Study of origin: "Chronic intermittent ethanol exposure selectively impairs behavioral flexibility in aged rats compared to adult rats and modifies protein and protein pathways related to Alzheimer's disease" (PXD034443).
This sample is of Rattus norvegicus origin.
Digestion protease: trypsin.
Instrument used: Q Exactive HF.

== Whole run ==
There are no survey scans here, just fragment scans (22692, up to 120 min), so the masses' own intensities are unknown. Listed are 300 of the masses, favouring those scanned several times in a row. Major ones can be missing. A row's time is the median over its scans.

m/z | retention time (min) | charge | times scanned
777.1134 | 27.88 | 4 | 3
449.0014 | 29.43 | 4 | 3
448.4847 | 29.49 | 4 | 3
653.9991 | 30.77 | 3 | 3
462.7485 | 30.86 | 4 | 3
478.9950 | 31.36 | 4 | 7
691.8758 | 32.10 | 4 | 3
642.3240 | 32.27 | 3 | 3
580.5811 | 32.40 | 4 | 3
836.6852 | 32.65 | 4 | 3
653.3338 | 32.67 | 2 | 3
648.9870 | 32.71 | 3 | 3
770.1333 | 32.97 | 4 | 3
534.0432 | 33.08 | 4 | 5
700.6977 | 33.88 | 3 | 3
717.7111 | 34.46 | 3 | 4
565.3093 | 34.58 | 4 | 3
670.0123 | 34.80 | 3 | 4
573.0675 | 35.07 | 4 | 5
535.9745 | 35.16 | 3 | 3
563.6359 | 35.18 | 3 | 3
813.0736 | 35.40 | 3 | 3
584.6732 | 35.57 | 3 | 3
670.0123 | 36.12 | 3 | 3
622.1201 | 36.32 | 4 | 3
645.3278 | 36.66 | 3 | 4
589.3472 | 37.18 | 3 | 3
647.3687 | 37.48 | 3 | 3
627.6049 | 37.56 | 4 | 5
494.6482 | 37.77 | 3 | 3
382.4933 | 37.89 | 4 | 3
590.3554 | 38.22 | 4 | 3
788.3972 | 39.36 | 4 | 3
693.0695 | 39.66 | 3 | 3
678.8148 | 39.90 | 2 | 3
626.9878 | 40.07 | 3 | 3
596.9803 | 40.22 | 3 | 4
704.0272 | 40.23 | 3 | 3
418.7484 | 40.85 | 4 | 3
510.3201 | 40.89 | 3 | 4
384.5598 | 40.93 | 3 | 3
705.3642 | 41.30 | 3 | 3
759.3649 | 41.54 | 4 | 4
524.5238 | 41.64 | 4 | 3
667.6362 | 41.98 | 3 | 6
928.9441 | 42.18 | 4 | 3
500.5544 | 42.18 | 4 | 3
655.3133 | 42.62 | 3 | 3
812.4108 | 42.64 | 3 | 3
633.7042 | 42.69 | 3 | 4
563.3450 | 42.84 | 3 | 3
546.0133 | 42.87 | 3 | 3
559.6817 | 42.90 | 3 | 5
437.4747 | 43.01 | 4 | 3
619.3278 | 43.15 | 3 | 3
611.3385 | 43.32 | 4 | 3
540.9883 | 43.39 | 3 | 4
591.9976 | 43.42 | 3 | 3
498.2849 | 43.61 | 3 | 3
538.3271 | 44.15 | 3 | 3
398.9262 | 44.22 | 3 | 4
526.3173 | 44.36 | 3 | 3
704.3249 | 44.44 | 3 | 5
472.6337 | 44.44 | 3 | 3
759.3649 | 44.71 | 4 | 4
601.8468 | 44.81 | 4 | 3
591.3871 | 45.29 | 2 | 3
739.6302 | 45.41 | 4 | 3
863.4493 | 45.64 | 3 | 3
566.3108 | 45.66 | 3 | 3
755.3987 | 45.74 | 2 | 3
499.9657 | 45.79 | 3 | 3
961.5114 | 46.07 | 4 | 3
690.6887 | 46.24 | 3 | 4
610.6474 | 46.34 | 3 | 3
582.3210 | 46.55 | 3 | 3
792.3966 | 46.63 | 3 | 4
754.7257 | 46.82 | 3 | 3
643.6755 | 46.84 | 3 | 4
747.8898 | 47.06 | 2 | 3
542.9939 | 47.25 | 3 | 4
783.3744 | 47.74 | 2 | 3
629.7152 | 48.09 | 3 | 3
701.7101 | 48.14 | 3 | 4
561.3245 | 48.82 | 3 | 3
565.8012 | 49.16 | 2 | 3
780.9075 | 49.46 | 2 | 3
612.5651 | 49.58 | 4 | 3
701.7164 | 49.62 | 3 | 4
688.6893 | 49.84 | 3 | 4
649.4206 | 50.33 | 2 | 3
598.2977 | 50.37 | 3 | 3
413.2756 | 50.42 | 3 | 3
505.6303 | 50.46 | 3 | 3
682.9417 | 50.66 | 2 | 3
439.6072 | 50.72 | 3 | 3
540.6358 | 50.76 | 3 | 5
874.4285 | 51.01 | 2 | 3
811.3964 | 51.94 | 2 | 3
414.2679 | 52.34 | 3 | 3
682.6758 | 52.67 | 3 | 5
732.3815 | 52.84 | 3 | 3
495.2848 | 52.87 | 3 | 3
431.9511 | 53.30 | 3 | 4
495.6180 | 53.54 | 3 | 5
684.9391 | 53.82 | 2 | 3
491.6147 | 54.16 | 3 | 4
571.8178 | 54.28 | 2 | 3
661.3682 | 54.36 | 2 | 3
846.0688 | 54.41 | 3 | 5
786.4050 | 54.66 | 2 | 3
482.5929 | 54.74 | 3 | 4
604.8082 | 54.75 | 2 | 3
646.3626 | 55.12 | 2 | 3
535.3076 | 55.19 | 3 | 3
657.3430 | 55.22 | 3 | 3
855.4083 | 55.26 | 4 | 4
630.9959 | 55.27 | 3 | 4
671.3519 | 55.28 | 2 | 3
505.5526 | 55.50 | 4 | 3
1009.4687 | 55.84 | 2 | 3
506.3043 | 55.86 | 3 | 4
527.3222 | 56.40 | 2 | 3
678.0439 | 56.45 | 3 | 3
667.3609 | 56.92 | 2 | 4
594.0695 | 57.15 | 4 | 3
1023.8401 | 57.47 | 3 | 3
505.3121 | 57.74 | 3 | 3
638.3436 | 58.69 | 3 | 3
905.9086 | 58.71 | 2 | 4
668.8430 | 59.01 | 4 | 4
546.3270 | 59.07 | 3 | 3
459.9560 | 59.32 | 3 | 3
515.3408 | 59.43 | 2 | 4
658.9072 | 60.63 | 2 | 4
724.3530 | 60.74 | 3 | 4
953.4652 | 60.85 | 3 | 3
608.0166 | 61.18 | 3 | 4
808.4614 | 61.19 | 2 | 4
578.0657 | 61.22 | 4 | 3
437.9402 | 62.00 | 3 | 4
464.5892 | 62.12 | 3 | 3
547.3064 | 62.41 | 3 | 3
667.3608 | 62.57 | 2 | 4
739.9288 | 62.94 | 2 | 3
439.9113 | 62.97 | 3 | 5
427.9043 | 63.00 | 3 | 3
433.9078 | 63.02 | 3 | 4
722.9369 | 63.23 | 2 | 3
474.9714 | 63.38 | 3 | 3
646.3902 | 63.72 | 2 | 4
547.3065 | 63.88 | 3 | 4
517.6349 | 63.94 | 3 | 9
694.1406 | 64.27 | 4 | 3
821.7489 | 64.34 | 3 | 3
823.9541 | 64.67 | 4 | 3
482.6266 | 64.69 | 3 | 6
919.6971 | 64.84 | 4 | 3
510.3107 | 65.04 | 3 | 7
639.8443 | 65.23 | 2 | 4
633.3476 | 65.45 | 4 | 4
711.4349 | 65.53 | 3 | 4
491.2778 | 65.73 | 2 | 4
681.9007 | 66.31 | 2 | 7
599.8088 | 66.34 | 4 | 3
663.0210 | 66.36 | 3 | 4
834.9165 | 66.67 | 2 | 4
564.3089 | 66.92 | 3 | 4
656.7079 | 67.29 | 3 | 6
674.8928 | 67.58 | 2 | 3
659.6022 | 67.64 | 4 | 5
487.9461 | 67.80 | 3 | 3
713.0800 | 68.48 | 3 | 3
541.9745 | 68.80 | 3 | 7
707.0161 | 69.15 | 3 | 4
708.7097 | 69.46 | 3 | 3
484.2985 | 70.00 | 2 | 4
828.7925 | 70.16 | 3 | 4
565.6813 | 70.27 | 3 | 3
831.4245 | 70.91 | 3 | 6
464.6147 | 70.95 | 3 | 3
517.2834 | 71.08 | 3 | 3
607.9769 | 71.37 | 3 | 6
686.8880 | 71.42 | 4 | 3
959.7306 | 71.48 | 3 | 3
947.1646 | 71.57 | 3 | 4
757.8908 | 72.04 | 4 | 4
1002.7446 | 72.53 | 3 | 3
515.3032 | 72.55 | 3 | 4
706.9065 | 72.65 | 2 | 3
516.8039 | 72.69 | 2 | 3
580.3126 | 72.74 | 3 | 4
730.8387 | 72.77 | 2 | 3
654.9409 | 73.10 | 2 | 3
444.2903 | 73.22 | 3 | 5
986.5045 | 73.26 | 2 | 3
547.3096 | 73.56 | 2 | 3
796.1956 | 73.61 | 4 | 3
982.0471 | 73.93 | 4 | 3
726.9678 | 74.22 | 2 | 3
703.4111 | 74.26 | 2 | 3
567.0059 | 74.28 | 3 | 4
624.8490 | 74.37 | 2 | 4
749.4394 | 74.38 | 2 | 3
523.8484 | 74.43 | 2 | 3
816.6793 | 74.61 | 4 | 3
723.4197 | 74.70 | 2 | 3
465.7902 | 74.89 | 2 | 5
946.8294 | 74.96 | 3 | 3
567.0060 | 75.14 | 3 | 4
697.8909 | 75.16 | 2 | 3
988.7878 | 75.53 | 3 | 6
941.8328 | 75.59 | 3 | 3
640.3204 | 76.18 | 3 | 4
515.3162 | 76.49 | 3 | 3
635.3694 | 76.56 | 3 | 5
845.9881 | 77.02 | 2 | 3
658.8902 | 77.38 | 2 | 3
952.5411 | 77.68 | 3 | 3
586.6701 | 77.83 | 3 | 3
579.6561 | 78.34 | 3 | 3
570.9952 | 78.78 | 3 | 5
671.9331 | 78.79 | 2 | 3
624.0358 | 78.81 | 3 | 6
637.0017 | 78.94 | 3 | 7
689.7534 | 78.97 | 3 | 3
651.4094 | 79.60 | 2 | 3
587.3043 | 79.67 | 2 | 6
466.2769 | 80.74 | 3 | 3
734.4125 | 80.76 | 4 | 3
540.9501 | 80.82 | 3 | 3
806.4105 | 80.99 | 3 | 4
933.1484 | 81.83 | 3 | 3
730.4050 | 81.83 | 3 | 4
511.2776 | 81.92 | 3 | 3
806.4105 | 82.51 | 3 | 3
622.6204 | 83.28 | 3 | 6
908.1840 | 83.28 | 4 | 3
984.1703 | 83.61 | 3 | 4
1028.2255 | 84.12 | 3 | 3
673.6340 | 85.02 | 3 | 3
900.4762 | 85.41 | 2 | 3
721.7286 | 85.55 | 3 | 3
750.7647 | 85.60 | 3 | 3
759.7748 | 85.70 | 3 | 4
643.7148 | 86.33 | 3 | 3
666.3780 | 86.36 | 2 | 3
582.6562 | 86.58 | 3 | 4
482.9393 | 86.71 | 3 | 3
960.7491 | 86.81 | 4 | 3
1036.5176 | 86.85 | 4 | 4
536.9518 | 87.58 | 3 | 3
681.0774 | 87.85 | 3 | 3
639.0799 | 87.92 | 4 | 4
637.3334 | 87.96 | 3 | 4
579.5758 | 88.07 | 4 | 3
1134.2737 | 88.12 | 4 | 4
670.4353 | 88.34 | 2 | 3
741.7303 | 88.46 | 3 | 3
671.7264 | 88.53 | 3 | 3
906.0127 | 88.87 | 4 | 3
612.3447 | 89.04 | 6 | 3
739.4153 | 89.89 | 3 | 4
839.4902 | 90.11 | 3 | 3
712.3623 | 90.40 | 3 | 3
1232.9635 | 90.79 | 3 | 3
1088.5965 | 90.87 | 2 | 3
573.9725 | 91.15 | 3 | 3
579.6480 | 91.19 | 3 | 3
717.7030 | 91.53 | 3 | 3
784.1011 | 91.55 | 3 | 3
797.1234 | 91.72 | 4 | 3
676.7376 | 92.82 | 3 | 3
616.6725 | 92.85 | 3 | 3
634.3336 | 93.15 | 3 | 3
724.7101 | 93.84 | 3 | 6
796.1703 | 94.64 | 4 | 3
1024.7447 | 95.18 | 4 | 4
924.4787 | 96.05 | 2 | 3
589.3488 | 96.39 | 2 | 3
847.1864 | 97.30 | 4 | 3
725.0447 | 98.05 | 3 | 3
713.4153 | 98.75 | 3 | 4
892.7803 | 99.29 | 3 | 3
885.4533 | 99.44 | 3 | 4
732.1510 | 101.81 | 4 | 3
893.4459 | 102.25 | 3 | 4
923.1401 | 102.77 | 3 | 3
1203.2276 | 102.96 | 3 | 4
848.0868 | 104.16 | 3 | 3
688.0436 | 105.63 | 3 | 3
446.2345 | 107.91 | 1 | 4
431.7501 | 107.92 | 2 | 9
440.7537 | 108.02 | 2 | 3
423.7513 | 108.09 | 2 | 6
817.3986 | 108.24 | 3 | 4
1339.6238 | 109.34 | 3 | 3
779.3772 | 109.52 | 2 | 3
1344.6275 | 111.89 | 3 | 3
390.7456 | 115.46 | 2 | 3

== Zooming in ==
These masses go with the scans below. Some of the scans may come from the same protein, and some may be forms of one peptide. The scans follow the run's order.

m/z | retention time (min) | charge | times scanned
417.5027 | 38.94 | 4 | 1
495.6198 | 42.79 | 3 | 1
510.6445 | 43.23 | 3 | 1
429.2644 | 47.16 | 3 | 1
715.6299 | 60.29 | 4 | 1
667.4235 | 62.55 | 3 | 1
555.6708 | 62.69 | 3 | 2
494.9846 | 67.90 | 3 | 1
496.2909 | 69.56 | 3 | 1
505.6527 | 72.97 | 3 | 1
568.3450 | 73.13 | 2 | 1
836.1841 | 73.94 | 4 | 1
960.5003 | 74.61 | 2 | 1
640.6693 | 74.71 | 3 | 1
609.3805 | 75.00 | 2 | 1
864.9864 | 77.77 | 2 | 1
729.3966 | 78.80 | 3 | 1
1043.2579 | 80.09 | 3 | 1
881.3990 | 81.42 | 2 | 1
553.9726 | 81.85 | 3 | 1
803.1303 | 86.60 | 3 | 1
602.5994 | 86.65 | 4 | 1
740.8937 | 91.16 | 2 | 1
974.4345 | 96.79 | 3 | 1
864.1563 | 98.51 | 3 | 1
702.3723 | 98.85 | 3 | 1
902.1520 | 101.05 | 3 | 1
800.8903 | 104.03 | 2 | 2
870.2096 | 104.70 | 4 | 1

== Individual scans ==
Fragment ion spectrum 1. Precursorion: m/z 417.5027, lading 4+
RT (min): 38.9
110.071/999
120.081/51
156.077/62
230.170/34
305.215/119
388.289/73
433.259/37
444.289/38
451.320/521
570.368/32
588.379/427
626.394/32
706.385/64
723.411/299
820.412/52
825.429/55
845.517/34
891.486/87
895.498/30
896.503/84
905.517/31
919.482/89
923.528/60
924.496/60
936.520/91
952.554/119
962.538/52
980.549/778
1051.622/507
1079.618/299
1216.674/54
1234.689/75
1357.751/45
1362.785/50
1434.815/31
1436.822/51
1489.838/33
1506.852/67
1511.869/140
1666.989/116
Labelled peaks:
| m/z | ion |
|---|---|
| 451.32 | y1 +K(tmtpro) |
| 588.38 | y2 +H |
| 845.52 | y5 +TGV |
| 723.41 | b3 +(tmtpro)-RFD |
| 923.53 | b5 +VT |
| 980.55 | b6 +G |
| 1079.62 | b7 +V |
| 1216.67 | b8 +H |
| 570.37 | y2-H2O |
| 706.39 | b3-NH3 |
| 905.52 | b5-H2O |
| 962.54 | b6-H2O |
| 952.55 | a6 |
| 1051.62 | a7 |
| 1666.99 | precursor |
| 110.07 | imm(H) |
| 120.08 | imm(F) |
| 305.22 | whole tag |
Leading candidate: (tmtpro)-RFDVTGVHK(tmtpro)
Confidence in the match: secure
Runners-up: n/a
Source protein: Tectonin beta-propeller repeat containing 2 (Tecpr2, A0ABK0LI88)

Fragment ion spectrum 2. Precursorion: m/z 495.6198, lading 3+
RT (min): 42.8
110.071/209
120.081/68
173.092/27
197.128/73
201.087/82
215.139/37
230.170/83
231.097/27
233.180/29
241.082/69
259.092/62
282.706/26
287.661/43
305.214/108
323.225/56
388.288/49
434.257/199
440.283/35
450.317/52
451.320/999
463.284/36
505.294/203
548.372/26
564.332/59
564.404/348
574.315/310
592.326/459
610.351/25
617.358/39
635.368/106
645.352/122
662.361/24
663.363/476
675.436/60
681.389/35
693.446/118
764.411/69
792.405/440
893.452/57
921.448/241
Labelled peaks:
| m/z | ion |
|---|---|
| 451.32 | y1 +K(tmtpro) |
| 564.40 | y2 +L |
| 282.71 | y2²⁺ |
| 693.45 | y3 +E |
| 434.26 | b1 +(tmtpro)-E |
| 505.29 | b2 +A |
| 592.33 | b3 +S |
| 663.36 | b4 +A |
| 792.41 | b5 +E |
| 921.45 | b6 +E |
| 675.44 | y3-H2O |
| 574.32 | b3-H2O |
| 645.35 | b4-H2O |
| 564.33 | a3 |
| 635.37 | a4 |
| 764.41 | a5 |
| 893.45 | a6 |
| 173.09 | AE-CO internal |
| 201.09 | AE internal |
| 231.10 | EE-CO internal |
| 241.08 | EE-H2O internal |
| 259.09 | EE internal |
| 305.21 | whole tag |
Leading candidate: (tmtpro)-EASAEELK(tmtpro)
Confidence in the match: secure
Runners-up: n/a
Source protein: DnaJ homolog subfamily C member 11 (Dnajc11, A6IUF7)

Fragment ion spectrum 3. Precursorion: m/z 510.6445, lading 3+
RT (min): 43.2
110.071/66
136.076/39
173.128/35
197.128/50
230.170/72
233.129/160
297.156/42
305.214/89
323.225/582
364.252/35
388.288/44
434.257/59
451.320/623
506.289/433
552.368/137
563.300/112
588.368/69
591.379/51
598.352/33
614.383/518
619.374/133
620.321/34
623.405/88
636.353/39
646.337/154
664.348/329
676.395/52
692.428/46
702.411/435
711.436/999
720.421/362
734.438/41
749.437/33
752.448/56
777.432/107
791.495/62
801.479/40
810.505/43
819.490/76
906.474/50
Labelled peaks:
| m/z | ion |
|---|---|
| 451.32 | y1 +K(tmtpro) |
| 614.38 | y2 +Y |
| 711.44 | y3 +P |
| 810.51 | y4 +V |
| 506.29 | b2 +(tmtpro)-NS |
| 619.37 | b3 +I |
| 720.42 | b4 +T |
| 819.49 | b5 +V |
| 702.41 | b4-H2O |
| 801.48 | b5-H2O |
| 591.38 | a3 |
| 692.43 | a4 |
| 791.50 | a5 |
| 197.13 | VP internal |
| 136.08 | imm(Y) |
| 305.21 | whole tag |
Leading candidate: (tmtpro)-NSITVPYK(tmtpro)
Confidence in the match: secure
Runners-up: n/a
Source protein: Purine rich element binding protein A (Pura, A0A8I5YBE8)

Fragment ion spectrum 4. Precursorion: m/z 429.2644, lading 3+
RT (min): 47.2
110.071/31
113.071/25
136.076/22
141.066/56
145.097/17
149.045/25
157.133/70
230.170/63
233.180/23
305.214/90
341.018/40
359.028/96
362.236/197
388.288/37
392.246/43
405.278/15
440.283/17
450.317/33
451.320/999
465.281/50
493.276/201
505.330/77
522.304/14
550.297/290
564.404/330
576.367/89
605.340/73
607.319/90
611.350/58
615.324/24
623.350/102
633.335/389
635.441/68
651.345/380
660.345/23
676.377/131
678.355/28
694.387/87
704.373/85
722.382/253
Labelled peaks:
| m/z | ion |
|---|---|
| 451.32 | y1 +K(tmtpro) |
| 564.40 | y2 +L |
| 635.44 | y3 +A |
| 362.24 | b1 +(tmtpro)-G |
| 493.28 | b2 +M |
| 550.30 | b3 +G |
| 651.35 | b4 +T |
| 722.38 | b5 +A |
| 633.34 | b4-H2O |
| 704.37 | b5-H2O |
| 465.28 | a2 |
| 522.30 | a3 |
| 623.35 | a4 |
| 694.39 | a5 |
| 305.21 | whole tag |
Leading candidate: (tmtpro)-GMGTALK(tmtpro)
Confidence in the match: secure
Runners-up: n/a
Source protein: Prohibitin-2 (Phb2, Q5XIH7)

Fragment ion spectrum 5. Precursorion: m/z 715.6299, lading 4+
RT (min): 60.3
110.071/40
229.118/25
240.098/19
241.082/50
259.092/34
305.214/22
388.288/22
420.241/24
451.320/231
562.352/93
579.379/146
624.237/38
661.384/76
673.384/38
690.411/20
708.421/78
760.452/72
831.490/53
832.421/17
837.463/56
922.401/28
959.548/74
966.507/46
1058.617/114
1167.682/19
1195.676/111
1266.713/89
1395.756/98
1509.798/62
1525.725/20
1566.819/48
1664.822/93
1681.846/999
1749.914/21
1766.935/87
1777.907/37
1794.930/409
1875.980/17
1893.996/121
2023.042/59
Labelled peaks:
| m/z | ion |
|---|---|
| 451.32 | y1 +K(tmtpro) |
| 579.38 | y2 +Q |
| 708.42 | y3 +E |
| 837.46 | y4 +E |
| 966.51 | y5 +E |
| 1664.82 | y12 |
| 420.24 | b1 +(tmtpro)-D |
| 661.38 | b4 +LGA |
| 760.45 | b5 +V |
| 831.49 | b6 +A |
| 959.55 | b7 +Q |
| 1058.62 | b8 +V |
| 1195.68 | b9 +H |
| 1266.71 | b10 +A |
| 1395.76 | b11 +E |
| 1509.80 | b12 +N |
| 1566.82 | b13 +G |
| 1681.85 | b14 +D |
| 1794.93 | b15 +I |
| 1894.00 | b16 +V |
| 2023.04 | b17 +E |
| 690.41 | y3-H2O |
| 832.42 | b14-H2O²⁺ |
| 1777.91 | b15-NH3 |
| 1875.98 | b16-H2O |
| 562.35 | a3 |
| 1167.68 | a9 |
| 1766.94 | a15 |
| 229.12 | DI internal |
| 241.08 | EE-H2O internal |
| 259.09 | EE internal |
| 110.07 | imm(H) |
| 305.21 | whole tag |
Leading candidate: (tmtpro)-DLGAVAQVHAENGDIVEEEQK(tmtpro)
Confidence in the match: secure
Runners-up: n/a
Source protein: Dihydropyrimidinase-related protein 4 (Dpysl4, Q62951)

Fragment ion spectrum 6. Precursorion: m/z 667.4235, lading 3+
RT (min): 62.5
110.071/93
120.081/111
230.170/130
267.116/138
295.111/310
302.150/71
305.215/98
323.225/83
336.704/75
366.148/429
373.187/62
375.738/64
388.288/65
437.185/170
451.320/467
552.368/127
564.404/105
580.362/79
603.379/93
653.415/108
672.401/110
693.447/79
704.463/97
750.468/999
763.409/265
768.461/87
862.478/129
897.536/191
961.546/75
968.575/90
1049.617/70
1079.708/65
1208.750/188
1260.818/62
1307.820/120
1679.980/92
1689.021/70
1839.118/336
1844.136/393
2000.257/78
Labelled peaks:
| m/z | ion |
|---|---|
| 451.32 | y1 +K(tmtpro) |
| 580.36 | y2 +E |
| 693.45 | y3 +L |
| 1049.62 | y6 +QEV |
| 1079.71 | b4 |
| 1208.75 | b5 +E |
| 1307.82 | b6 +V |
| 2000.26 | precursor |
| 305.22 | whole tag |
Leading candidate: (tmtpro)-K(tmtpro)TLQEVLEK(tmtpro)
Confidence in the match: secure
Runners-up: n/a
Source protein: Maturin (Mturn, Q5XI20)

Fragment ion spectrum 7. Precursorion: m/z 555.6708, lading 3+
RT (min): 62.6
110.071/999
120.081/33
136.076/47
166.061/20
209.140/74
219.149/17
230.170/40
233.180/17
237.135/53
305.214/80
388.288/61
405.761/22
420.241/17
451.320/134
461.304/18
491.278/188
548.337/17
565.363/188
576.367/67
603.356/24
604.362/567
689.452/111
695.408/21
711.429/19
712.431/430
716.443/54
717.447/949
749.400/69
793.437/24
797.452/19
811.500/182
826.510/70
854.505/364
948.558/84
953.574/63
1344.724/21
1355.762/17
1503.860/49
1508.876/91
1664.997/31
Labelled peaks:
| m/z | ion |
|---|---|
| 451.32 | y1 +K(tmtpro) |
| 565.36 | y2 +N |
| 712.43 | y3 +F |
| 811.50 | y4 +V |
| 948.56 | y5 +H |
| 491.28 | b2 +(tmtpro)-GE |
| 604.36 | b3 +L |
| 717.45 | b4 +I |
| 854.51 | b5 +H |
| 953.57 | b6 +V |
| 548.34 | y2-NH3 |
| 695.41 | y3-NH3 |
| 576.37 | a3 |
| 689.45 | a4 |
| 826.51 | a5 |
| 1665.00 | precursor |
| 209.14 | HV-CO internal |
| 237.14 | HV internal |
| 110.07 | imm(H) |
| 120.08 | imm(F) |
| 305.21 | whole tag |
Leading candidate: (tmtpro)-GELIHVFNK(tmtpro)
Confidence in the match: secure
Runners-up: n/a
Source protein: 5'-nucleotidase (Nt5c3a, A6K120)

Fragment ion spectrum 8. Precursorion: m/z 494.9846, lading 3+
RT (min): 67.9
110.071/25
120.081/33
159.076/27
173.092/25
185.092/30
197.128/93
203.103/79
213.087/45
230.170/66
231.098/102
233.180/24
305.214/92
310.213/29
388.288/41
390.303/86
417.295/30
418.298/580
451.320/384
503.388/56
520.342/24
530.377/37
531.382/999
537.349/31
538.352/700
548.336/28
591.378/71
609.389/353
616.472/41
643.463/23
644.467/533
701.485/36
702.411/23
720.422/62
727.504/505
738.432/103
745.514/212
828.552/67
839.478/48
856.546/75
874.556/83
Labelled peaks:
| m/z | ion |
|---|---|
| 451.32 | y1 +K(tmtpro) |
| 538.35 | y2 +S |
| 609.39 | y3 +A |
| 738.43 | y4 +E |
| 839.48 | y5 +T |
| 418.30 | b1 +(tmtpro)-L |
| 531.38 | b2 +I |
| 644.47 | b3 +L |
| 745.51 | b4 +T |
| 874.56 | b5 +E |
| 520.34 | y2-H2O |
| 591.38 | y3-H2O |
| 720.42 | y4-H2O |
| 727.50 | b4-H2O |
| 856.55 | b5-H2O |
| 390.30 | a1 |
| 503.39 | a2 |
| 616.47 | a3 |
| 159.08 | AS internal |
| 203.10 | TE-CO internal |
| 213.09 | TE-H2O internal |
| 231.10 | TE internal |
| 305.21 | whole tag |
Leading candidate: (tmtpro)-LILTEASK(tmtpro)
Confidence in the match: secure
Runners-up: n/a
Source protein: DnaJ homolog subfamily C member 11 (Dnajc11, A6IUF7)

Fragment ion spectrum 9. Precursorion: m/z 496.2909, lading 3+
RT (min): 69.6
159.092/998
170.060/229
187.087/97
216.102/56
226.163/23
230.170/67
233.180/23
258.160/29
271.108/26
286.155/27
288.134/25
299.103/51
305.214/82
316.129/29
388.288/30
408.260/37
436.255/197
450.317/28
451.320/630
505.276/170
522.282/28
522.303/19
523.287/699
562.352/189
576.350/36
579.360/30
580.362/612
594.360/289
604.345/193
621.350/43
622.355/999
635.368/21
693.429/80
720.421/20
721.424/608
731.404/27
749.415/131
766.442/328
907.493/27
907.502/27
Labelled peaks:
| m/z | ion |
|---|---|
| 451.32 | y1 +K(tmtpro) |
| 226.16 | y1²⁺ |
| 580.36 | y2 +E |
| 766.44 | y3 +W |
| 436.26 | b1 +(tmtpro)-M |
| 523.29 | b2 +S |
| 622.36 | b3 +V |
| 721.42 | b4 +V |
| 907.50 | b5 +W |
| 562.35 | y2-H2O |
| 749.42 | y3-NH3 |
| 505.28 | b2-H2O |
| 604.35 | b3-H2O |
| 408.26 | a1 |
| 594.36 | a3 |
| 693.43 | a4 |
| 258.16 | VW-CO internal |
| 286.16 | VW internal |
| 288.13 | WE-CO internal |
| 316.13 | WE internal |
| 159.09 | imm(W) |
| 305.21 | whole tag |
Leading candidate: (tmtpro)-MSVVWEK(tmtpro)
Confidence in the match: secure
Runners-up: n/a
Source protein: Dihydropyrimidinase-related protein 4 (Dpysl4, Q62951)

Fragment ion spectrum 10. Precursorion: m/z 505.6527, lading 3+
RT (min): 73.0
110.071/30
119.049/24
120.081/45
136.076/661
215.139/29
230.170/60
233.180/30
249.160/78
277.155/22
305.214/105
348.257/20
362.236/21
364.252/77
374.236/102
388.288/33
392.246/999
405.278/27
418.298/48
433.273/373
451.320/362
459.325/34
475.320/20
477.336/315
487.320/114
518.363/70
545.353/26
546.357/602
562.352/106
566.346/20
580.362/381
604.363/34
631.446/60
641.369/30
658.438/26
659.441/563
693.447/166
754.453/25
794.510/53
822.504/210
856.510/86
Labelled peaks:
| m/z | ion |
|---|---|
| 451.32 | y1 +K(tmtpro) |
| 580.36 | y2 +E |
| 693.45 | y3 +L |
| 856.51 | y4 +Y |
| 433.27 | b1 +(tmtpro)-Q |
| 546.36 | b2 +L |
| 659.44 | b3 +L |
| 822.50 | b4 +Y |
| 562.35 | y2-H2O |
| 405.28 | a1 |
| 518.36 | a2 |
| 631.45 | a3 |
| 794.51 | a4 |
| 249.16 | LY-CO internal |
| 277.16 | LY internal |
| 136.08 | imm(Y) |
| 305.21 | whole tag |
Leading candidate: (tmtpro)-QLLYLEK(tmtpro)
Confidence in the match: secure
Runners-up: n/a
Source protein: Protein tyrosine phosphatase type IVA 1 (Ptp4a1, Q78EG7) (or a close relative)

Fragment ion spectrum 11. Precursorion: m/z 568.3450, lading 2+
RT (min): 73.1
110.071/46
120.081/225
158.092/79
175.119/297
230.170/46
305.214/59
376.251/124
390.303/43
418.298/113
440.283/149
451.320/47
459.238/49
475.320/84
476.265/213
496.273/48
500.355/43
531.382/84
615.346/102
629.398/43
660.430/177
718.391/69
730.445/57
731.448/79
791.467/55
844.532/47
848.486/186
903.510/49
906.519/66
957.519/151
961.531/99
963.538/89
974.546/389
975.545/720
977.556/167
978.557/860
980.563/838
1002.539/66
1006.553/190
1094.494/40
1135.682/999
Labelled peaks:
| m/z | ion |
|---|---|
| 175.12 | y1 +R |
| 476.27 | y4 +MGL |
| 718.39 | y6 +LE |
| 418.30 | b1 +(tmtpro)-L |
| 531.38 | b2 +L |
| 660.43 | b3 +E |
| 791.47 | b4 +M |
| 848.49 | b5 +G |
| 158.09 | y1-NH3 |
| 459.24 | y4-NH3 |
| 390.30 | a1 |
| 1135.68 | precursor |
| 305.21 | whole tag |
Leading candidate: (tmtpro)-LLEMGLR
Confidence in the match: secure
Runners-up: n/a
Source protein: Nicotinate phosphoribosyltransferase (Naprt, Q6XQN1)

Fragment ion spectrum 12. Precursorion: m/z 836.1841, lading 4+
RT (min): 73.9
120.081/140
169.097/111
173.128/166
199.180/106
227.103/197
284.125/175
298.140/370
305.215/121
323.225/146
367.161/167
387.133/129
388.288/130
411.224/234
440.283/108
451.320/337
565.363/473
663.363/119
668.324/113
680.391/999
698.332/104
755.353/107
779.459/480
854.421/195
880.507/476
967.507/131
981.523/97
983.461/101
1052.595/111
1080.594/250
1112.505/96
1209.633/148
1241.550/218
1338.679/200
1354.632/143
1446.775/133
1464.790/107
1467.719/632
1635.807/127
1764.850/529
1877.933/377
Labelled peaks:
| m/z | ion |
|---|---|
| 451.32 | y1 +K(tmtpro) |
| 565.36 | y2 +N |
| 680.39 | y3 +D |
| 779.46 | y4 +V |
| 880.51 | y5 +T |
| 1464.79 | y11 |
| 981.52 | b6 |
| 1080.59 | b7 +V |
| 1209.63 | b8 +E |
| 1338.68 | b9 +E |
| 1467.72 | b10 +E |
| 1635.81 | b12 +PA |
| 1764.85 | b13 +E |
| 1877.93 | b14 +L |
| 663.36 | y3-NH3 |
| 1446.78 | y11-H2O |
| 1052.60 | a7 |
| 169.10 | PA internal |
| 227.10 | EP internal |
| 284.13 | PEG internal |
| 298.14 | EPA internal |
| 411.22 | PAEL internal |
| 305.22 | whole tag |
Leading candidate: (tmtpro)-LIDDYGVEEEPAELPEGTSLTVDNK(tmtpro)
Confidence in the match: secure
Runners-up: n/a
Source protein: Purine rich element binding protein A (Pura, A0A8I5YBE8)

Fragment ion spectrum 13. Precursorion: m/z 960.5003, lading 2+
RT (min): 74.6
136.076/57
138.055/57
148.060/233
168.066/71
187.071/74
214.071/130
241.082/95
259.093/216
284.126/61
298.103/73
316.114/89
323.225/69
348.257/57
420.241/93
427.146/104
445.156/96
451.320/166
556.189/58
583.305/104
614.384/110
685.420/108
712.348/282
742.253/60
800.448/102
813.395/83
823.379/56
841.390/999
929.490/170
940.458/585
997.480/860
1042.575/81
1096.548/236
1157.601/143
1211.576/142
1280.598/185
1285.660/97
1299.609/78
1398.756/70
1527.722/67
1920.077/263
Labelled peaks:
| m/z | ion |
|---|---|
| 451.32 | y1 +K(tmtpro) |
| 614.38 | y2 +Y |
| 685.42 | y3 +A |
| 800.45 | y4 +D |
| 929.49 | y5 +E |
| 1042.58 | y6 +I |
| 1157.60 | y7 +D |
| 1285.66 | y8 +Q |
| 1398.76 | y9 +L |
| 136.08 | imm(Y) |
Leading candidate: VTSAYLQDIEDAYK(tmtpro)
Confidence in the match: secure
Runners-up: n/a
Source protein: NADH dehydrogenase [ubiquinone] 1 alpha subcomplex subunit 10, mitochondrial (Ndufa10, Q561S0)

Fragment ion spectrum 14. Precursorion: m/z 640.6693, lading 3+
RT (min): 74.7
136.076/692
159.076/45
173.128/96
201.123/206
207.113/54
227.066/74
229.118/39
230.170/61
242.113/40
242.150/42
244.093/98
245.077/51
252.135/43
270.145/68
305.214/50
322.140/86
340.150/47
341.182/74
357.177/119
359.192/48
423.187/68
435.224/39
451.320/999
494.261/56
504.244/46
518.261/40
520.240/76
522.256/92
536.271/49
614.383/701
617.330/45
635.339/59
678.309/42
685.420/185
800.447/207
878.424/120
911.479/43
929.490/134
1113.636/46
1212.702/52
The same neutral mass as scan 13, in a different charge state and at about the same time. Recurring here: scan 13's y1, y2, y3, y4 and y5.
Labelled peaks:
| m/z | ion |
|---|---|
| 451.32 | y1 +K(tmtpro) |
| 614.38 | y2 +Y |
| 685.42 | y3 +A |
| 800.45 | y4 +D |
| 929.49 | y5 +E |
| 201.12 | b2 +VT |
| 359.19 | b4 +SA |
| 522.26 | b5 +Y |
| 635.34 | b6 +L |
| 878.42 | b8 +QD |
| 911.48 | y5-H2O |
| 270.15 | b3-H2O |
| 341.18 | b4-H2O |
| 504.24 | b5-H2O |
| 617.33 | b6-H2O |
| 173.13 | a2 |
| 494.26 | a5 |
| 159.08 | SA internal |
| 227.07 | ED-H2O internal |
| 229.12 | DI internal |
| 242.15 | LQ internal |
| 244.09 | QD internal |
| 245.08 | ED internal |
| 322.14 | SAY internal |
| 357.18 | LQD internal |
| 423.19 | TSAY internal |
| 435.22 | SAYL internal |
| 520.24 | YLQD internal |
| 136.08 | imm(Y) |
| 305.21 | whole tag |
Leading candidate: VTSAYLQDIEDAYK(tmtpro)
Confidence in the match: secure
Runners-up: n/a
Source protein: NADH dehydrogenase [ubiquinone] 1 alpha subcomplex subunit 10, mitochondrial (Ndufa10, Q561S0)

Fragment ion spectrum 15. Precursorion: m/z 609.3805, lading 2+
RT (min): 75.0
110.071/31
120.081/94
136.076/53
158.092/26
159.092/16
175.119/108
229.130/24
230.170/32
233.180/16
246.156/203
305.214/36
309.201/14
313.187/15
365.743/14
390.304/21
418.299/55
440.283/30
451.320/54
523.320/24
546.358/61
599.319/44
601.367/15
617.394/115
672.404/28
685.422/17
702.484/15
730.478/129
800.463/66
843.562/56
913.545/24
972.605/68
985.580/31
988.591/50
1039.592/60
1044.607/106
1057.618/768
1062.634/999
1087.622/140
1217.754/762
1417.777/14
Labelled peaks:
| m/z | ion |
|---|---|
| 175.12 | y1 +R |
| 246.16 | y2 +A |
| 601.37 | y5 +LLE |
| 672.40 | y6 +A |
| 800.46 | y7 +Q |
| 418.30 | b1 +(tmtpro)-L |
| 546.36 | b2 +Q |
| 617.39 | b3 +A |
| 730.48 | b4 +L |
| 843.56 | b5 +L |
| 972.61 | b6 +E |
| 158.09 | y1-NH3 |
| 229.13 | y2-NH3 |
| 390.30 | a1 |
| 702.48 | a4 |
| 1217.75 | precursor |
| 313.19 | QAL internal |
| 305.21 | whole tag |
Leading candidate: (tmtpro)-LQALLEAR
Confidence in the match: secure
Runners-up: n/a
Source protein: E3 ubiquitin-protein ligase TRIP12 (Trip12, F1LP64)

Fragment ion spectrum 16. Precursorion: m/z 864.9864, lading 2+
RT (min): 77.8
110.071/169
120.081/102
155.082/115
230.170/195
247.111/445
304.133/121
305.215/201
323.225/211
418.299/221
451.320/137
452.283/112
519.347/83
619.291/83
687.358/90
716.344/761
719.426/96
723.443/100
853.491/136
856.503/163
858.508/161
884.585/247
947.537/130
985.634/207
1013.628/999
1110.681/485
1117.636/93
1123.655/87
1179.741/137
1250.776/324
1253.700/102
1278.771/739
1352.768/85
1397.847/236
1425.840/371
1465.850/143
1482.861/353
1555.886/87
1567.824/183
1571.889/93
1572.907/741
Labelled peaks:
| m/z | ion |
|---|---|
| 247.11 | y2 +PM |
| 304.13 | y3 +G |
| 619.29 | y6 +PAF |
| 716.34 | y7 +P |
| 452.28 | b1 +(tmtpro)-F |
| 884.59 | b2 +K(tmtpro) |
| 1013.63 | b3 +E |
| 1110.68 | b4 +P |
| 1278.77 | b6 +PA |
| 1425.84 | b7 +F |
| 1482.86 | b8 +G |
| 985.63 | a3 |
| 1250.78 | a6 |
| 1397.85 | a7 |
| 155.08 | GP internal |
| 120.08 | imm(F) |
| 305.22 | whole tag |
Leading candidate: (tmtpro)-FK(tmtpro)EPPAFGPM
Confidence in the match: secure
Runners-up: n/a
Source protein: Serine/threonine-protein phosphatase 2B catalytic subunit beta isoform (Ppp3cb, P20651)

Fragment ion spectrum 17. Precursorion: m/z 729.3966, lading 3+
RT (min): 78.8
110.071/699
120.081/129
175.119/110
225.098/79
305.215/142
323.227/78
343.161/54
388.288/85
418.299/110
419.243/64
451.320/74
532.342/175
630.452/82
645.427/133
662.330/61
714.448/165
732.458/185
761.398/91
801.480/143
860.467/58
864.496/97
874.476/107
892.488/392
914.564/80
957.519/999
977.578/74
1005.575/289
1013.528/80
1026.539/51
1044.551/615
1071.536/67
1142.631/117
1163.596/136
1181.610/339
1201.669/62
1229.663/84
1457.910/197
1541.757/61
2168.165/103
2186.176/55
Labelled peaks:
| m/z | ion |
|---|---|
| 175.12 | y1 +R |
| 419.24 | y3 +LM |
| 662.33 | y5 +NE |
| 761.40 | y6 +V |
| 860.47 | y7 +V |
| 957.52 | y8 +P |
| 1044.55 | y9 +S |
| 1181.61 | y10 +H |
| 1541.76 | y13 +SC(cam)I |
| 418.30 | b1 +(tmtpro)-L |
| 532.34 | b2 +N |
| 645.43 | b3 +L |
| 732.46 | b4 +S |
| 892.49 | b5 +C(cam) |
| 1005.58 | b6 +I |
| 1142.63 | b7 +H |
| 1229.66 | b8 +S |
| 1026.54 | y9-H2O |
| 1163.60 | y10-H2O |
| 714.45 | b4-H2O |
| 874.48 | b5-H2O |
| 864.50 | a5 |
| 977.58 | a6 |
| 1201.67 | a8 |
| 2186.18 | precursor |
| 225.10 | HS internal |
| 343.16 | VNE internal |
| 110.07 | imm(H) |
| 305.22 | whole tag |
Leading candidate: (tmtpro)-LNLSC(cam)IHSPVVNELMR
Confidence in the match: secure
Runners-up: n/a
Source protein: Nucleolar protein 58 (Nop58, Q9QZ86)

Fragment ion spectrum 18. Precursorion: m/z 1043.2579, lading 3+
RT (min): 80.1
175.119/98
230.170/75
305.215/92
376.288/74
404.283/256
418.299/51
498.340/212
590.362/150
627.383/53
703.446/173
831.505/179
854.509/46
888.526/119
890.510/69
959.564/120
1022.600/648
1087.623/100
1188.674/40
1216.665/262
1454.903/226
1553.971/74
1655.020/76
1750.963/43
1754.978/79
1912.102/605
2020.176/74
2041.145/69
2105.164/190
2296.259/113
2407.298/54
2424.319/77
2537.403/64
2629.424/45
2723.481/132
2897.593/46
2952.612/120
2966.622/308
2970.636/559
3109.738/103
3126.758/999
Labelled peaks:
| m/z | ion |
|---|---|
| 175.12 | y1 +R |
| 498.34 | y4 +PLL |
| 627.38 | y5 +E |
| 854.51 | y7 +QV |
| 1022.60 | y9 +PA |
| 1454.90 | y10 +K(tmtpro) |
| 1553.97 | y11 +V |
| 1655.02 | y12 +T |
| 1912.10 | y14 +PC(cam) |
| 2041.15 | y15 +E |
| 404.28 | b1 +(tmtpro)-V |
| 590.36 | b2 +W |
| 703.45 | b3 +L |
| 831.51 | b4 +Q |
| 888.53 | b5 +G |
| 959.56 | b6 +A |
| 1087.62 | b7 +Q |
| 1216.67 | b8 +E |
| 2407.30 | y19-H2O |
| 376.29 | a1 |
| 1188.67 | a8 |
| 890.51 | PC(cam)TVK(tmtpro) internal |
| 305.22 | whole tag |
Leading candidate: (tmtpro)-VWLQGAQEPC(cam)TVK(tmtpro)PAQVEPLLR
Confidence in the match: secure
Runners-up: n/a
Source protein: Nicotinate phosphoribosyltransferase (Naprt, Q6XQN1)

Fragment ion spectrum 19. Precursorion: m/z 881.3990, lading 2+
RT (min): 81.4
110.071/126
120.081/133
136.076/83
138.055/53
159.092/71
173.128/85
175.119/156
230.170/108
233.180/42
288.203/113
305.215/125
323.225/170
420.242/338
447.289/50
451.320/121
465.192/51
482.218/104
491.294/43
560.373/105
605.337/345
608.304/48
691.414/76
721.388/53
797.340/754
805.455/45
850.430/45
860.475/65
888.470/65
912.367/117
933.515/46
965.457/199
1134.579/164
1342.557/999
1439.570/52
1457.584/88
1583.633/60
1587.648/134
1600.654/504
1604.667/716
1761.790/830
Labelled peaks:
| m/z | ion |
|---|---|
| 175.12 | y1 +R |
| 482.22 | y3 +C(cam)F |
| 797.34 | y5 +WE |
| 912.37 | y6 +D |
| 1342.56 | y10 |
| 420.24 | b1 +(tmtpro)-N(deam) |
| 608.30 | b3 +GM |
| 721.39 | b4 +I |
| 850.43 | b5 +E |
| 965.46 | b6 +D |
| 465.19 | y3-NH3 |
| 1761.79 | precursor |
| 120.08 | imm(F) |
| 159.09 | imm(W) |
| 305.22 | whole tag |
Leading candidate: (tmtpro)-N(deam)GMIEDWEC(cam)FR
Confidence in the match: secure
Runners-up: n/a
Source protein: Actin-like protein 6B (Actl6b, P86173)

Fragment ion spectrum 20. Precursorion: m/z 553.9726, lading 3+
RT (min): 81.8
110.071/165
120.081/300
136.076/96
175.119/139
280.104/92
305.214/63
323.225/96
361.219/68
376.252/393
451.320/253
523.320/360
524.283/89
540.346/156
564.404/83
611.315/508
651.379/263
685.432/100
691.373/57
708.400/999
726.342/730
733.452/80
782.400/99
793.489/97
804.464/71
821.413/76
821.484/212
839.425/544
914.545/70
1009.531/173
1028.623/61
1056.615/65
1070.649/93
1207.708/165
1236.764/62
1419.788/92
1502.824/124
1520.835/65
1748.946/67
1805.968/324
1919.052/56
Labelled peaks:
| m/z | ion |
|---|---|
| 175.12 | y1 +R |
| 361.22 | y3 +SV |
| 524.28 | y4 +Y |
| 611.32 | y5 +S |
| 726.34 | y6 +D |
| 839.43 | y7 +L |
| 1009.53 | y9 +GL |
| 376.25 | b1 +(tmtpro)-A |
| 523.32 | b2 +F |
| 651.38 | b3 +Q |
| 708.40 | b4 +G |
| 821.48 | b5 +L |
| 821.41 | y7-H2O |
| 691.37 | b4-NH3 |
| 804.46 | b5-NH3 |
| 793.49 | a5 |
| 120.08 | imm(F) |
| 136.08 | imm(Y) |
| 305.21 | whole tag |
Leading candidate: (tmtpro)-AFQGLLDSYSVR
Confidence in the match: secure
Runners-up: n/a
Source protein: Nicotinate phosphoribosyltransferase (Naprt, Q6XQN1)

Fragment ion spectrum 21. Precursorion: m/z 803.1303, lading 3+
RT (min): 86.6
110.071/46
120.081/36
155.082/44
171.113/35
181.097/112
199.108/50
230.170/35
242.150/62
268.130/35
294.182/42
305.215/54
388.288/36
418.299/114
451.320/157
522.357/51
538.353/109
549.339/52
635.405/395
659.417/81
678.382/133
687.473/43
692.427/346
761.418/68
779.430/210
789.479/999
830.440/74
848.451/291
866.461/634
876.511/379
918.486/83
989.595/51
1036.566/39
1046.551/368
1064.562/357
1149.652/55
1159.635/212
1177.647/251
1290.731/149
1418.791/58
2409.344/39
Labelled peaks:
| m/z | ion |
|---|---|
| 451.32 | y1 +K(tmtpro) |
| 538.35 | y2 +S |
| 635.41 | y3 +P |
| 692.43 | y4 +G |
| 789.48 | y5 +P |
| 876.51 | y6 +S |
| 989.60 | y7 +I |
| 418.30 | b1 +(tmtpro)-I |
| 549.34 | b2 +M |
| 678.38 | b3 +E |
| 779.43 | b4 +T |
| 866.46 | b5 +S |
| 1064.56 | b7 +PT |
| 1177.65 | b8 +L |
| 1290.73 | b9 +L |
| 1418.79 | b10 +Q |
| 761.42 | b4-H2O |
| 848.45 | b5-H2O |
| 1046.55 | b7-H2O |
| 1159.64 | b8-H2O |
| 1036.57 | a7 |
| 1149.65 | a8 |
| 155.08 | PG internal |
| 171.11 | PT-CO internal |
| 181.10 | PT-H2O internal |
| 199.11 | PT internal |
| 242.15 | LQ internal |
| 305.22 | whole tag |
Leading candidate: (tmtpro)-IMETSPTLLQISPGPSK(tmtpro)
Confidence in the match: secure
Runners-up: n/a
Source protein: Rab11 family-interacting protein 5 (Rab11fip5, A0A0G2K1W1)

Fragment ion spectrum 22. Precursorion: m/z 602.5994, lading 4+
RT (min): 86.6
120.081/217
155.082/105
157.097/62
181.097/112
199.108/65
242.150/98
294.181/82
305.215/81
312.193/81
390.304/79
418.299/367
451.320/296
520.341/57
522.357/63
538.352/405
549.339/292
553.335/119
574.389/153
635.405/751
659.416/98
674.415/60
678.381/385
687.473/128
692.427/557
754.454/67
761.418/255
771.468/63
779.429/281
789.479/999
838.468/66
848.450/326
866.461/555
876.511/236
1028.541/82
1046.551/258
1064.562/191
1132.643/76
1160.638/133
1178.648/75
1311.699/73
The same neutral mass as scan 21, in a different charge state and at about the same time. Shared peaks include scan 21's b5, b7, y1, y2, y3, y4, y5 and y6.
Labelled peaks:
| m/z | ion |
|---|---|
| 451.32 | y1 +K(tmtpro) |
| 538.35 | y2 +S |
| 635.41 | y3 +P |
| 692.43 | y4 +G |
| 789.48 | y5 +P |
| 876.51 | y6 +S |
| 771.47 | y12²⁺ |
| 418.30 | b1 +(tmtpro)-I |
| 549.34 | b2 +M |
| 678.38 | b3 +E |
| 779.43 | b4 +T |
| 866.46 | b5 +S |
| 1064.56 | b7 +PT |
| 520.34 | y2-H2O |
| 674.42 | y4-H2O |
| 761.42 | b4-H2O |
| 848.45 | b5-H2O |
| 1046.55 | b7-H2O |
| 390.30 | a1 |
| 838.47 | a5 |
| 155.08 | PG internal |
| 181.10 | PT-H2O internal |
| 199.11 | PT internal |
| 242.15 | LQ internal |
| 294.18 | PTL-H2O internal |
| 312.19 | PTL internal |
| 553.34 | PTLLQ internal |
| 305.22 | whole tag |
Leading candidate: (tmtpro)-IMETSPTLLQISPGPSK(tmtpro)
Confidence in the match: secure
Runners-up: n/a
Source protein: Rab11 family-interacting protein 5 (Rab11fip5, A0A0G2K1W1)

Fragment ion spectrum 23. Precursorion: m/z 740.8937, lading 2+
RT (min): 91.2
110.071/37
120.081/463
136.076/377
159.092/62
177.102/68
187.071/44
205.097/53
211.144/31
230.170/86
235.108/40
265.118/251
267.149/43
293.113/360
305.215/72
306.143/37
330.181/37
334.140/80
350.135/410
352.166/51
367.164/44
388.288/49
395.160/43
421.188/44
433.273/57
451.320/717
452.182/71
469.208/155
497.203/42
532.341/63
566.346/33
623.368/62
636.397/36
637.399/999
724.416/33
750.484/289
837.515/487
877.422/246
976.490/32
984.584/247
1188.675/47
Labelled peaks:
| m/z | ion |
|---|---|
| 451.32 | y1 +K(tmtpro) |
| 637.40 | y2 +W |
| 750.48 | y3 +L |
| 837.52 | y4 +S |
| 984.58 | y5 +F |
| 1188.68 | y7 +GF |
| 293.11 | b2 +YE |
| 350.14 | b3 +G |
| 497.20 | b4 +F |
| 265.12 | a2 |
| 469.21 | a4 |
| 177.10 | GF-CO internal |
| 187.07 | EG internal |
| 205.10 | GF internal |
| 235.11 | FS internal |
| 334.14 | EGF internal |
| 352.17 | GFF internal |
| 120.08 | imm(F) |
| 136.08 | imm(Y) |
| 159.09 | imm(W) |
| 305.22 | whole tag |
Leading candidate: YEGFFSLWK(tmtpro)
Confidence in the match: secure
Runners-up: n/a
Source protein: Mitochondrial 2-oxoglutarate/malate carrier protein (Slc25a11, P97700)

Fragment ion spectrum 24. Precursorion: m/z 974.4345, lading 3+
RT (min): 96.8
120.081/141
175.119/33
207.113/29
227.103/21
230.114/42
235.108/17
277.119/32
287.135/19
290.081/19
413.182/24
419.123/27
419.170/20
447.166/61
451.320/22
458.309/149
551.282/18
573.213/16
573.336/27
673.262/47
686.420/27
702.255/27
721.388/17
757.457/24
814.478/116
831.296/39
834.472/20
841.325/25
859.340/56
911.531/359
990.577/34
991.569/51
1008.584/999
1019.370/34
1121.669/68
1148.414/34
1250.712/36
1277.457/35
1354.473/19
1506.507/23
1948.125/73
Labelled peaks:
| m/z | ion |
|---|---|
| 175.12 | y1 +R |
| 458.31 | y4 +GLL |
| 573.34 | y5 +D |
| 686.42 | y6 +L |
| 757.46 | y7 +A |
| 814.48 | y8 +G |
| 911.53 | y9 +P |
| 1008.58 | y10 +P |
| 1121.67 | y11 +L |
| 1250.71 | y12 +E |
| 230.11 | b2 +TQ |
| 287.14 | b3 +G |
| 447.17 | b4 +C(cam) |
| 673.26 | b6 +PE |
| 859.34 | b7 +W |
| 1019.37 | b8 +C(cam) |
| 1148.41 | b9 +E |
| 1277.46 | b10 +E |
| 990.58 | y10-H2O |
| 841.33 | b7-H2O |
| 1506.51 | b12-H2O |
| 419.17 | a4 |
| 207.11 | SF-CO internal |
| 227.10 | PE internal |
| 235.11 | SF internal |
| 277.12 | FE internal |
| 290.08 | C(cam)E internal |
| 413.18 | PEW internal |
| 419.12 | C(cam)EE internal |
| 551.28 | PPGALD internal |
| 573.21 | C(cam)PEW internal |
| 702.26 | PEWC(cam)E internal |
| 831.30 | PEWC(cam)EE internal |
| 120.08 | imm(F) |
Leading candidate: TQGC(cam)PEWC(cam)EEC(cam)SFELPPGALDGLLR
Confidence in the match: secure
Runners-up: n/a
Source protein: Rab11 family-interacting protein 5 (Rab11fip5, A0A0G2K1W1)

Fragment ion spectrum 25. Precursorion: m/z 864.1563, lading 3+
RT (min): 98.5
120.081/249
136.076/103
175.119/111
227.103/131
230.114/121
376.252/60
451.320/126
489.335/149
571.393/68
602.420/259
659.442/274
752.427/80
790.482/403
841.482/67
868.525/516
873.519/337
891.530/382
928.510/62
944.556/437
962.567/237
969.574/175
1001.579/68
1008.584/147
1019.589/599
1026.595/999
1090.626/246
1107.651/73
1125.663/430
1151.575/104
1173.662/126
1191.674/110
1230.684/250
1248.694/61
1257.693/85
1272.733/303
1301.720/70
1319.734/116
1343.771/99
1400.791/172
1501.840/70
Labelled peaks:
| m/z | ion |
|---|---|
| 175.12 | y1 +R |
| 571.39 | y5 |
| 868.53 | y8 +PAE |
| 376.25 | b1 +(tmtpro)-A |
| 489.34 | b2 +L |
| 602.42 | b3 +I |
| 659.44 | b4 +G |
| 790.48 | b5 +M |
| 891.53 | b6 +T |
| 962.57 | b7 +A |
| 1019.59 | b8 +G |
| 1090.63 | b9 +A |
| 1191.67 | b10 +T |
| 1248.69 | b11 +G |
| 1319.73 | b12 +A |
| 873.52 | b6-H2O |
| 944.56 | b7-H2O |
| 1001.58 | b8-H2O |
| 1173.66 | b10-H2O |
| 1230.68 | b11-H2O |
| 1301.72 | b12-H2O |
| 230.11 | TAG internal |
| 120.08 | imm(F) |
Leading candidate: (tmtpro)-ALIGMTAGATGAFVGPPAEVALIR as its M+3 isotope
Confidence in the match: probable
Runners-up: n/a
Source protein: Mitochondrial 2-oxoglutarate/malate carrier protein (Slc25a11, P97700)

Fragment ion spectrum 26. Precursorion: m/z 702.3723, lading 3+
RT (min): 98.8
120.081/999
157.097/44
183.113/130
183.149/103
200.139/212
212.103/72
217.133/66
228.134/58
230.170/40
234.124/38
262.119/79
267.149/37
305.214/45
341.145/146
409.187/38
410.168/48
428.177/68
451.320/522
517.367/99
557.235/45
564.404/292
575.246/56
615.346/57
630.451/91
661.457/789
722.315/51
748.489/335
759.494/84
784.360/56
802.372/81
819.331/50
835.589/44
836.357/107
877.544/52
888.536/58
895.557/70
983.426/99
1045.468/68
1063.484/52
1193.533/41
Labelled peaks:
| m/z | ion |
|---|---|
| 451.32 | y1 +K(tmtpro) |
| 564.40 | y2 +L |
| 661.46 | y3 +P |
| 748.49 | y4 +S |
| 895.56 | y5 +F |
| 228.13 | b2 +QV |
| 802.37 | b7 |
| 1063.48 | b9 +FN |
| 877.54 | y5-H2O |
| 784.36 | b7-H2O |
| 1045.47 | b9-H2O |
| 1193.53 | b10-NH3 |
| 200.14 | a2 |
| 212.10 | PN internal |
| 234.12 | FN-CO internal |
| 262.12 | FN internal |
| 341.15 | PNE internal |
| 409.19 | FFN internal |
| 428.18 | PNES internal |
| 575.25 | PNESF internal |
| 722.32 | PNESFF internal |
| 120.08 | imm(F) |
| 305.21 | whole tag |
Leading candidate: QVPNESFFNFFSPLK(tmtpro)
Confidence in the match: secure
Runners-up: n/a
Source protein: Nucleosome assembly protein 1-like 4 (Nap1l4, Q5U2Z3)

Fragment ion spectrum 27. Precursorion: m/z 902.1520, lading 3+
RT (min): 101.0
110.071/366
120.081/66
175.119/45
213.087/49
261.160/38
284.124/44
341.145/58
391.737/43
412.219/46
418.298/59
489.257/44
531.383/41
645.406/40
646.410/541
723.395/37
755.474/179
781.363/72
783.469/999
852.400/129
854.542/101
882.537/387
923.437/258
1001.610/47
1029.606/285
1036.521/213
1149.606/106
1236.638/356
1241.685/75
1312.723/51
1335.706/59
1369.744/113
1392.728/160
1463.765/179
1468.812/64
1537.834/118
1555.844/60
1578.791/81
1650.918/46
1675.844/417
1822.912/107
Labelled peaks:
| m/z | ion |
|---|---|
| 175.12 | y1 +R |
| 489.26 | y3 +QW |
| 781.36 | y5 +YE |
| 852.40 | y6 +A |
| 923.44 | y7 +A |
| 1036.52 | y8 +L |
| 1149.61 | y9 +L |
| 1236.64 | y10 +S |
| 1335.71 | y11 +V |
| 1392.73 | y12 +G |
| 1463.77 | y13 +A |
| 1578.79 | y14 +D |
| 1675.84 | y15 +P |
| 1822.91 | y16 +F |
| 418.30 | b1 +(tmtpro)-I |
| 531.38 | b2 +L |
| 646.41 | b3 +D |
| 783.47 | b4 +H |
| 882.54 | b5 +V |
| 1029.61 | b6 +F |
| 1241.69 | b8 +PD |
| 1312.72 | b9 +A |
| 1369.74 | b10 +G |
| 1468.81 | b11 +V |
| 1555.84 | b12 +S |
| 1537.83 | b12-H2O |
| 1650.92 | b13-H2O |
| 755.47 | a4 |
| 854.54 | a5 |
| 1001.61 | a6 |
| 213.09 | PD internal |
| 284.12 | PDA internal |
| 341.15 | PDAG internal |
| 110.07 | imm(H) |
| 120.08 | imm(F) |
Leading candidate: (tmtpro)-ILDHVFPDAGVSLLAAYEQWR
Confidence in the match: secure
Runners-up: n/a
Source protein: Dihydropyrimidinase-related protein 4 (Dpysl4, Q62951)

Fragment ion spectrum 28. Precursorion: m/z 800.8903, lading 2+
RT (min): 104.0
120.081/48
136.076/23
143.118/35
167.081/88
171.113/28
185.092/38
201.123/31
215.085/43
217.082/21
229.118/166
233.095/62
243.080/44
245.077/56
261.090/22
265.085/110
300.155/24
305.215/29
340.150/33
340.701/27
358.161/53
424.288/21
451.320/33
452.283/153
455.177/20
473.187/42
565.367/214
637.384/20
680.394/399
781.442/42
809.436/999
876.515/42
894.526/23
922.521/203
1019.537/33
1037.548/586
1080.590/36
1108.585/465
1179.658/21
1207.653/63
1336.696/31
Labelled peaks:
| m/z | ion |
|---|---|
| 265.09 | y2 +MD |
| 452.28 | b1 +(tmtpro)-F |
| 565.37 | b2 +L |
| 680.39 | b3 +D |
| 809.44 | b4 +E |
| 922.52 | b5 +L |
| 1037.55 | b6 +D |
| 1108.59 | b7 +A |
| 1207.65 | b8 +V |
| 1336.70 | b9 +E |
| 1019.54 | b6-H2O |
| 424.29 | a1 |
| 781.44 | a4 |
| 894.53 | a5 |
| 1080.59 | a7 |
| 1179.66 | a8 |
| 143.12 | AV-CO internal |
| 171.11 | AV internal |
| 201.12 | LD-CO internal |
| 217.08 | DE-CO internal |
| 229.12 | LD internal |
| 233.10 | EM-CO internal |
| 243.08 | EM-H2O internal |
| 245.08 | DE internal |
| 261.09 | EM internal |
| 300.16 | LDA internal |
| 340.15 | LDE-H2O internal |
| 358.16 | LDE internal |
| 473.19 | DELD internal |
| 120.08 | imm(F) |
| 305.22 | whole tag |
Leading candidate: (tmtpro)-FLDELDAVEMD
Confidence in the match: secure
Runners-up: n/a
Source protein: DNA-directed RNA polymerases I and III subunit RPAC1 (Polr1c, A6JIS7)

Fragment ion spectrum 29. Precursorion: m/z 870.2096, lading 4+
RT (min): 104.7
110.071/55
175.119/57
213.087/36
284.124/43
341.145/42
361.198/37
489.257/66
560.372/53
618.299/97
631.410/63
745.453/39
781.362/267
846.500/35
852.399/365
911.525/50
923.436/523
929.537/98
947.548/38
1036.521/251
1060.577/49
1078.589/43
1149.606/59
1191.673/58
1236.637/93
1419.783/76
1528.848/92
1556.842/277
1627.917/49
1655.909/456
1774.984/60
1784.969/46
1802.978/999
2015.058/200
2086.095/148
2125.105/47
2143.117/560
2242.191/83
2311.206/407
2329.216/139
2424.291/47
Compared with scan 27, this peptide measures about 773.38 Da heavier. The peaks in common include that scan's y1, y3, y5, y6, y7, y8, y9 and y10. Shifted by that mass: scan 27's b1 to 1191.67 (b10 here), b3 to 1419.78 (b12 here), b4 to 1556.84 (b13 here), b5 to 1655.91 (b14 here), b6 to 1802.98 (b15 here).
Labelled peaks:
| m/z | ion |
|---|---|
| 175.12 | y1 +R |
| 361.20 | y2 +W |
| 489.26 | y3 +Q |
| 618.30 | y4 +E |
| 781.36 | y5 +Y |
| 852.40 | y6 +A |
| 923.44 | y7 +A |
| 1036.52 | y8 +L |
| 1149.61 | y9 +L |
| 1236.64 | y10 +S |
| 560.37 | b3 +(tmtpro)-AAL |
| 631.41 | b4 +A |
| 745.45 | b6 +GG |
| 846.50 | b7 +T |
| 947.55 | b8 +T |
| 1078.59 | b9 +M |
| 1191.67 | b10 +I |
| 1419.78 | b12 +LD |
| 1556.84 | b13 +H |
| 1655.91 | b14 +V |
| 1802.98 | b15 +F |
| 2015.06 | b17 +PD |
| 2086.10 | b18 +A |
| 2143.12 | b19 +G |
| 2242.19 | b20 +V |
| 2329.22 | b21 +S |
| 929.54 | b8-H2O |
| 1060.58 | b9-H2O |
| 1784.97 | b15-H2O |
| 2125.11 | b19-H2O |
| 2311.21 | b21-H2O |
| 2424.29 | b22-H2O |
| 1528.85 | a13 |
| 1627.92 | a14 |
| 1774.98 | a15 |
| 213.09 | PD internal |
| 284.12 | PDA internal |
| 341.15 | PDAG internal |
| 110.07 | imm(H) |
Leading candidate: (tmtpro)-AALAGGTTMILDHVFPDAGVSLLAAYEQWR
Confidence in the match: secure
Runners-up: n/a
Source protein: Dihydropyrimidinase-related protein 4 (Dpysl4, Q62951)

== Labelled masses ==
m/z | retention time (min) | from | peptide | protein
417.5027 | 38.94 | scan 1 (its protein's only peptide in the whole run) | (tmtpro)-RFDVTGVHK(tmtpro) | Tecpr2 (rests on one peptide)
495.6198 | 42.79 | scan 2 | (tmtpro)-EASAEELK(tmtpro) | Dnajc11
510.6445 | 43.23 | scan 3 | (tmtpro)-NSITVPYK(tmtpro) | Pura
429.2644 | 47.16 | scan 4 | (tmtpro)-GMGTALK(tmtpro) | Phb2
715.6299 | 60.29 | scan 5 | (tmtpro)-DLGAVAQVHAENGDIVEEEQK(tmtpro) | Dpysl4
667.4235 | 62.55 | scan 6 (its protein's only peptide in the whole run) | (tmtpro)-K(tmtpro)TLQEVLEK(tmtpro) | Mturn (rests on one peptide)
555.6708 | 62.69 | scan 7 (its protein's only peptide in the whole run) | (tmtpro)-GELIHVFNK(tmtpro) | Nt5c3a (rests on one peptide)
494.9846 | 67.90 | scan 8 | (tmtpro)-LILTEASK(tmtpro) | Dnajc11
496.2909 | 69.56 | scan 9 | (tmtpro)-MSVVWEK(tmtpro) | Dpysl4
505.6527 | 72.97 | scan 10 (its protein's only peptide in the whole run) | (tmtpro)-QLLYLEK(tmtpro) | Ptp4a1 (or a close relative) (rests on one peptide)
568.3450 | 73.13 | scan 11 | (tmtpro)-LLEMGLR | Naprt
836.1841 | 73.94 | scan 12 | (tmtpro)-LIDDYGVEEEPAELPEGTSLTVDNK(tmtpro) | Pura
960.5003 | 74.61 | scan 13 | VTSAYLQDIEDAYK(tmtpro) | Ndufa10
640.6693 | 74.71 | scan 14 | VTSAYLQDIEDAYK(tmtpro) | Ndufa10
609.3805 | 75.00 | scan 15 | (tmtpro)-LQALLEAR | Trip12
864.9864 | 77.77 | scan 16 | (tmtpro)-FK(tmtpro)EPPAFGPM | Ppp3cb
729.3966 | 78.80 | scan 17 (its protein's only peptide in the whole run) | (tmtpro)-LNLSC(cam)IHSPVVNELMR | Nop58 (rests on one peptide)
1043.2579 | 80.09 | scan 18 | (tmtpro)-VWLQGAQEPC(cam)TVK(tmtpro)PAQVEPLLR | Naprt
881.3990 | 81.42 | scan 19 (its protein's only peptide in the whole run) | (tmtpro)-N(deam)GMIEDWEC(cam)FR | Actl6b (rests on one peptide)
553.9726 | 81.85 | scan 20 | (tmtpro)-AFQGLLDSYSVR | Naprt
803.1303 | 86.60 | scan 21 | (tmtpro)-IMETSPTLLQISPGPSK(tmtpro) | Rab11fip5
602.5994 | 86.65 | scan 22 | (tmtpro)-IMETSPTLLQISPGPSK(tmtpro) | Rab11fip5
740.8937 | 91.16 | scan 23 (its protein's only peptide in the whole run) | YEGFFSLWK(tmtpro) | Slc25a11 (rests on one peptide)
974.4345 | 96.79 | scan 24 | TQGC(cam)PEWC(cam)EEC(cam)SFELPPGALDGLLR | Rab11fip5
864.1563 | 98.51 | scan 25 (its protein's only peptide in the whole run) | (tmtpro)-ALIGMTAGATGAFVGPPAEVALIR as its M+3 isotope | Slc25a11 (rests on one peptide)
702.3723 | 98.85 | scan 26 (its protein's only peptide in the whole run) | QVPNESFFNFFSPLK(tmtpro) | Nap1l4 (rests on one peptide)
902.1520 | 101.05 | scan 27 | (tmtpro)-ILDHVFPDAGVSLLAAYEQWR | Dpysl4
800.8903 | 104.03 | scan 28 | (tmtpro)-FLDELDAVEMD | Polr1c
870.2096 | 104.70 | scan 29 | (tmtpro)-AALAGGTTMILDHVFPDAGVSLLAAYEQWR | Dpysl4

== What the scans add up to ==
- Scans 2 and 8: 2 peptides of DnaJ homolog subfamily C member 11 (Dnajc11, A6IUF7). These scans cover residues 24-31 and 501-508 of its 559 residues.
- Scans 3 and 12: 2 peptides of Purine rich element binding protein A (Pura, A0A8I5YBE8). These scans cover residues 204-228 and 254-261 of its 321 residues.
- Scans 5, 9, 27 and 29: 4 peptides of Dihydropyrimidinase-related protein 4 (Dpysl4, Q62951). These scans cover residues 87-116, 182-202 and 354-360 of its 564 residues.
- Scans 11, 18 and 20: 3 peptides of Nicotinate phosphoribosyltransferase (Naprt, Q6XQN1). These scans cover residues 165-171, 282-293 and 454-475 of its 538 residues.
- Scans 21, 22 and 24: 2 peptides of Rab11 family-interacting protein 5 (Rab11fip5, A0A0G2K1W1). These scans cover residues 63-87 and 1301-1317 of its 1317 residues.
- Scans 23 and 25: 2 peptides of Mitochondrial 2-oxoglutarate/malate carrier protein (Slc25a11, P97700). These scans cover residues 123-146 and 272-280 of its 314 residues.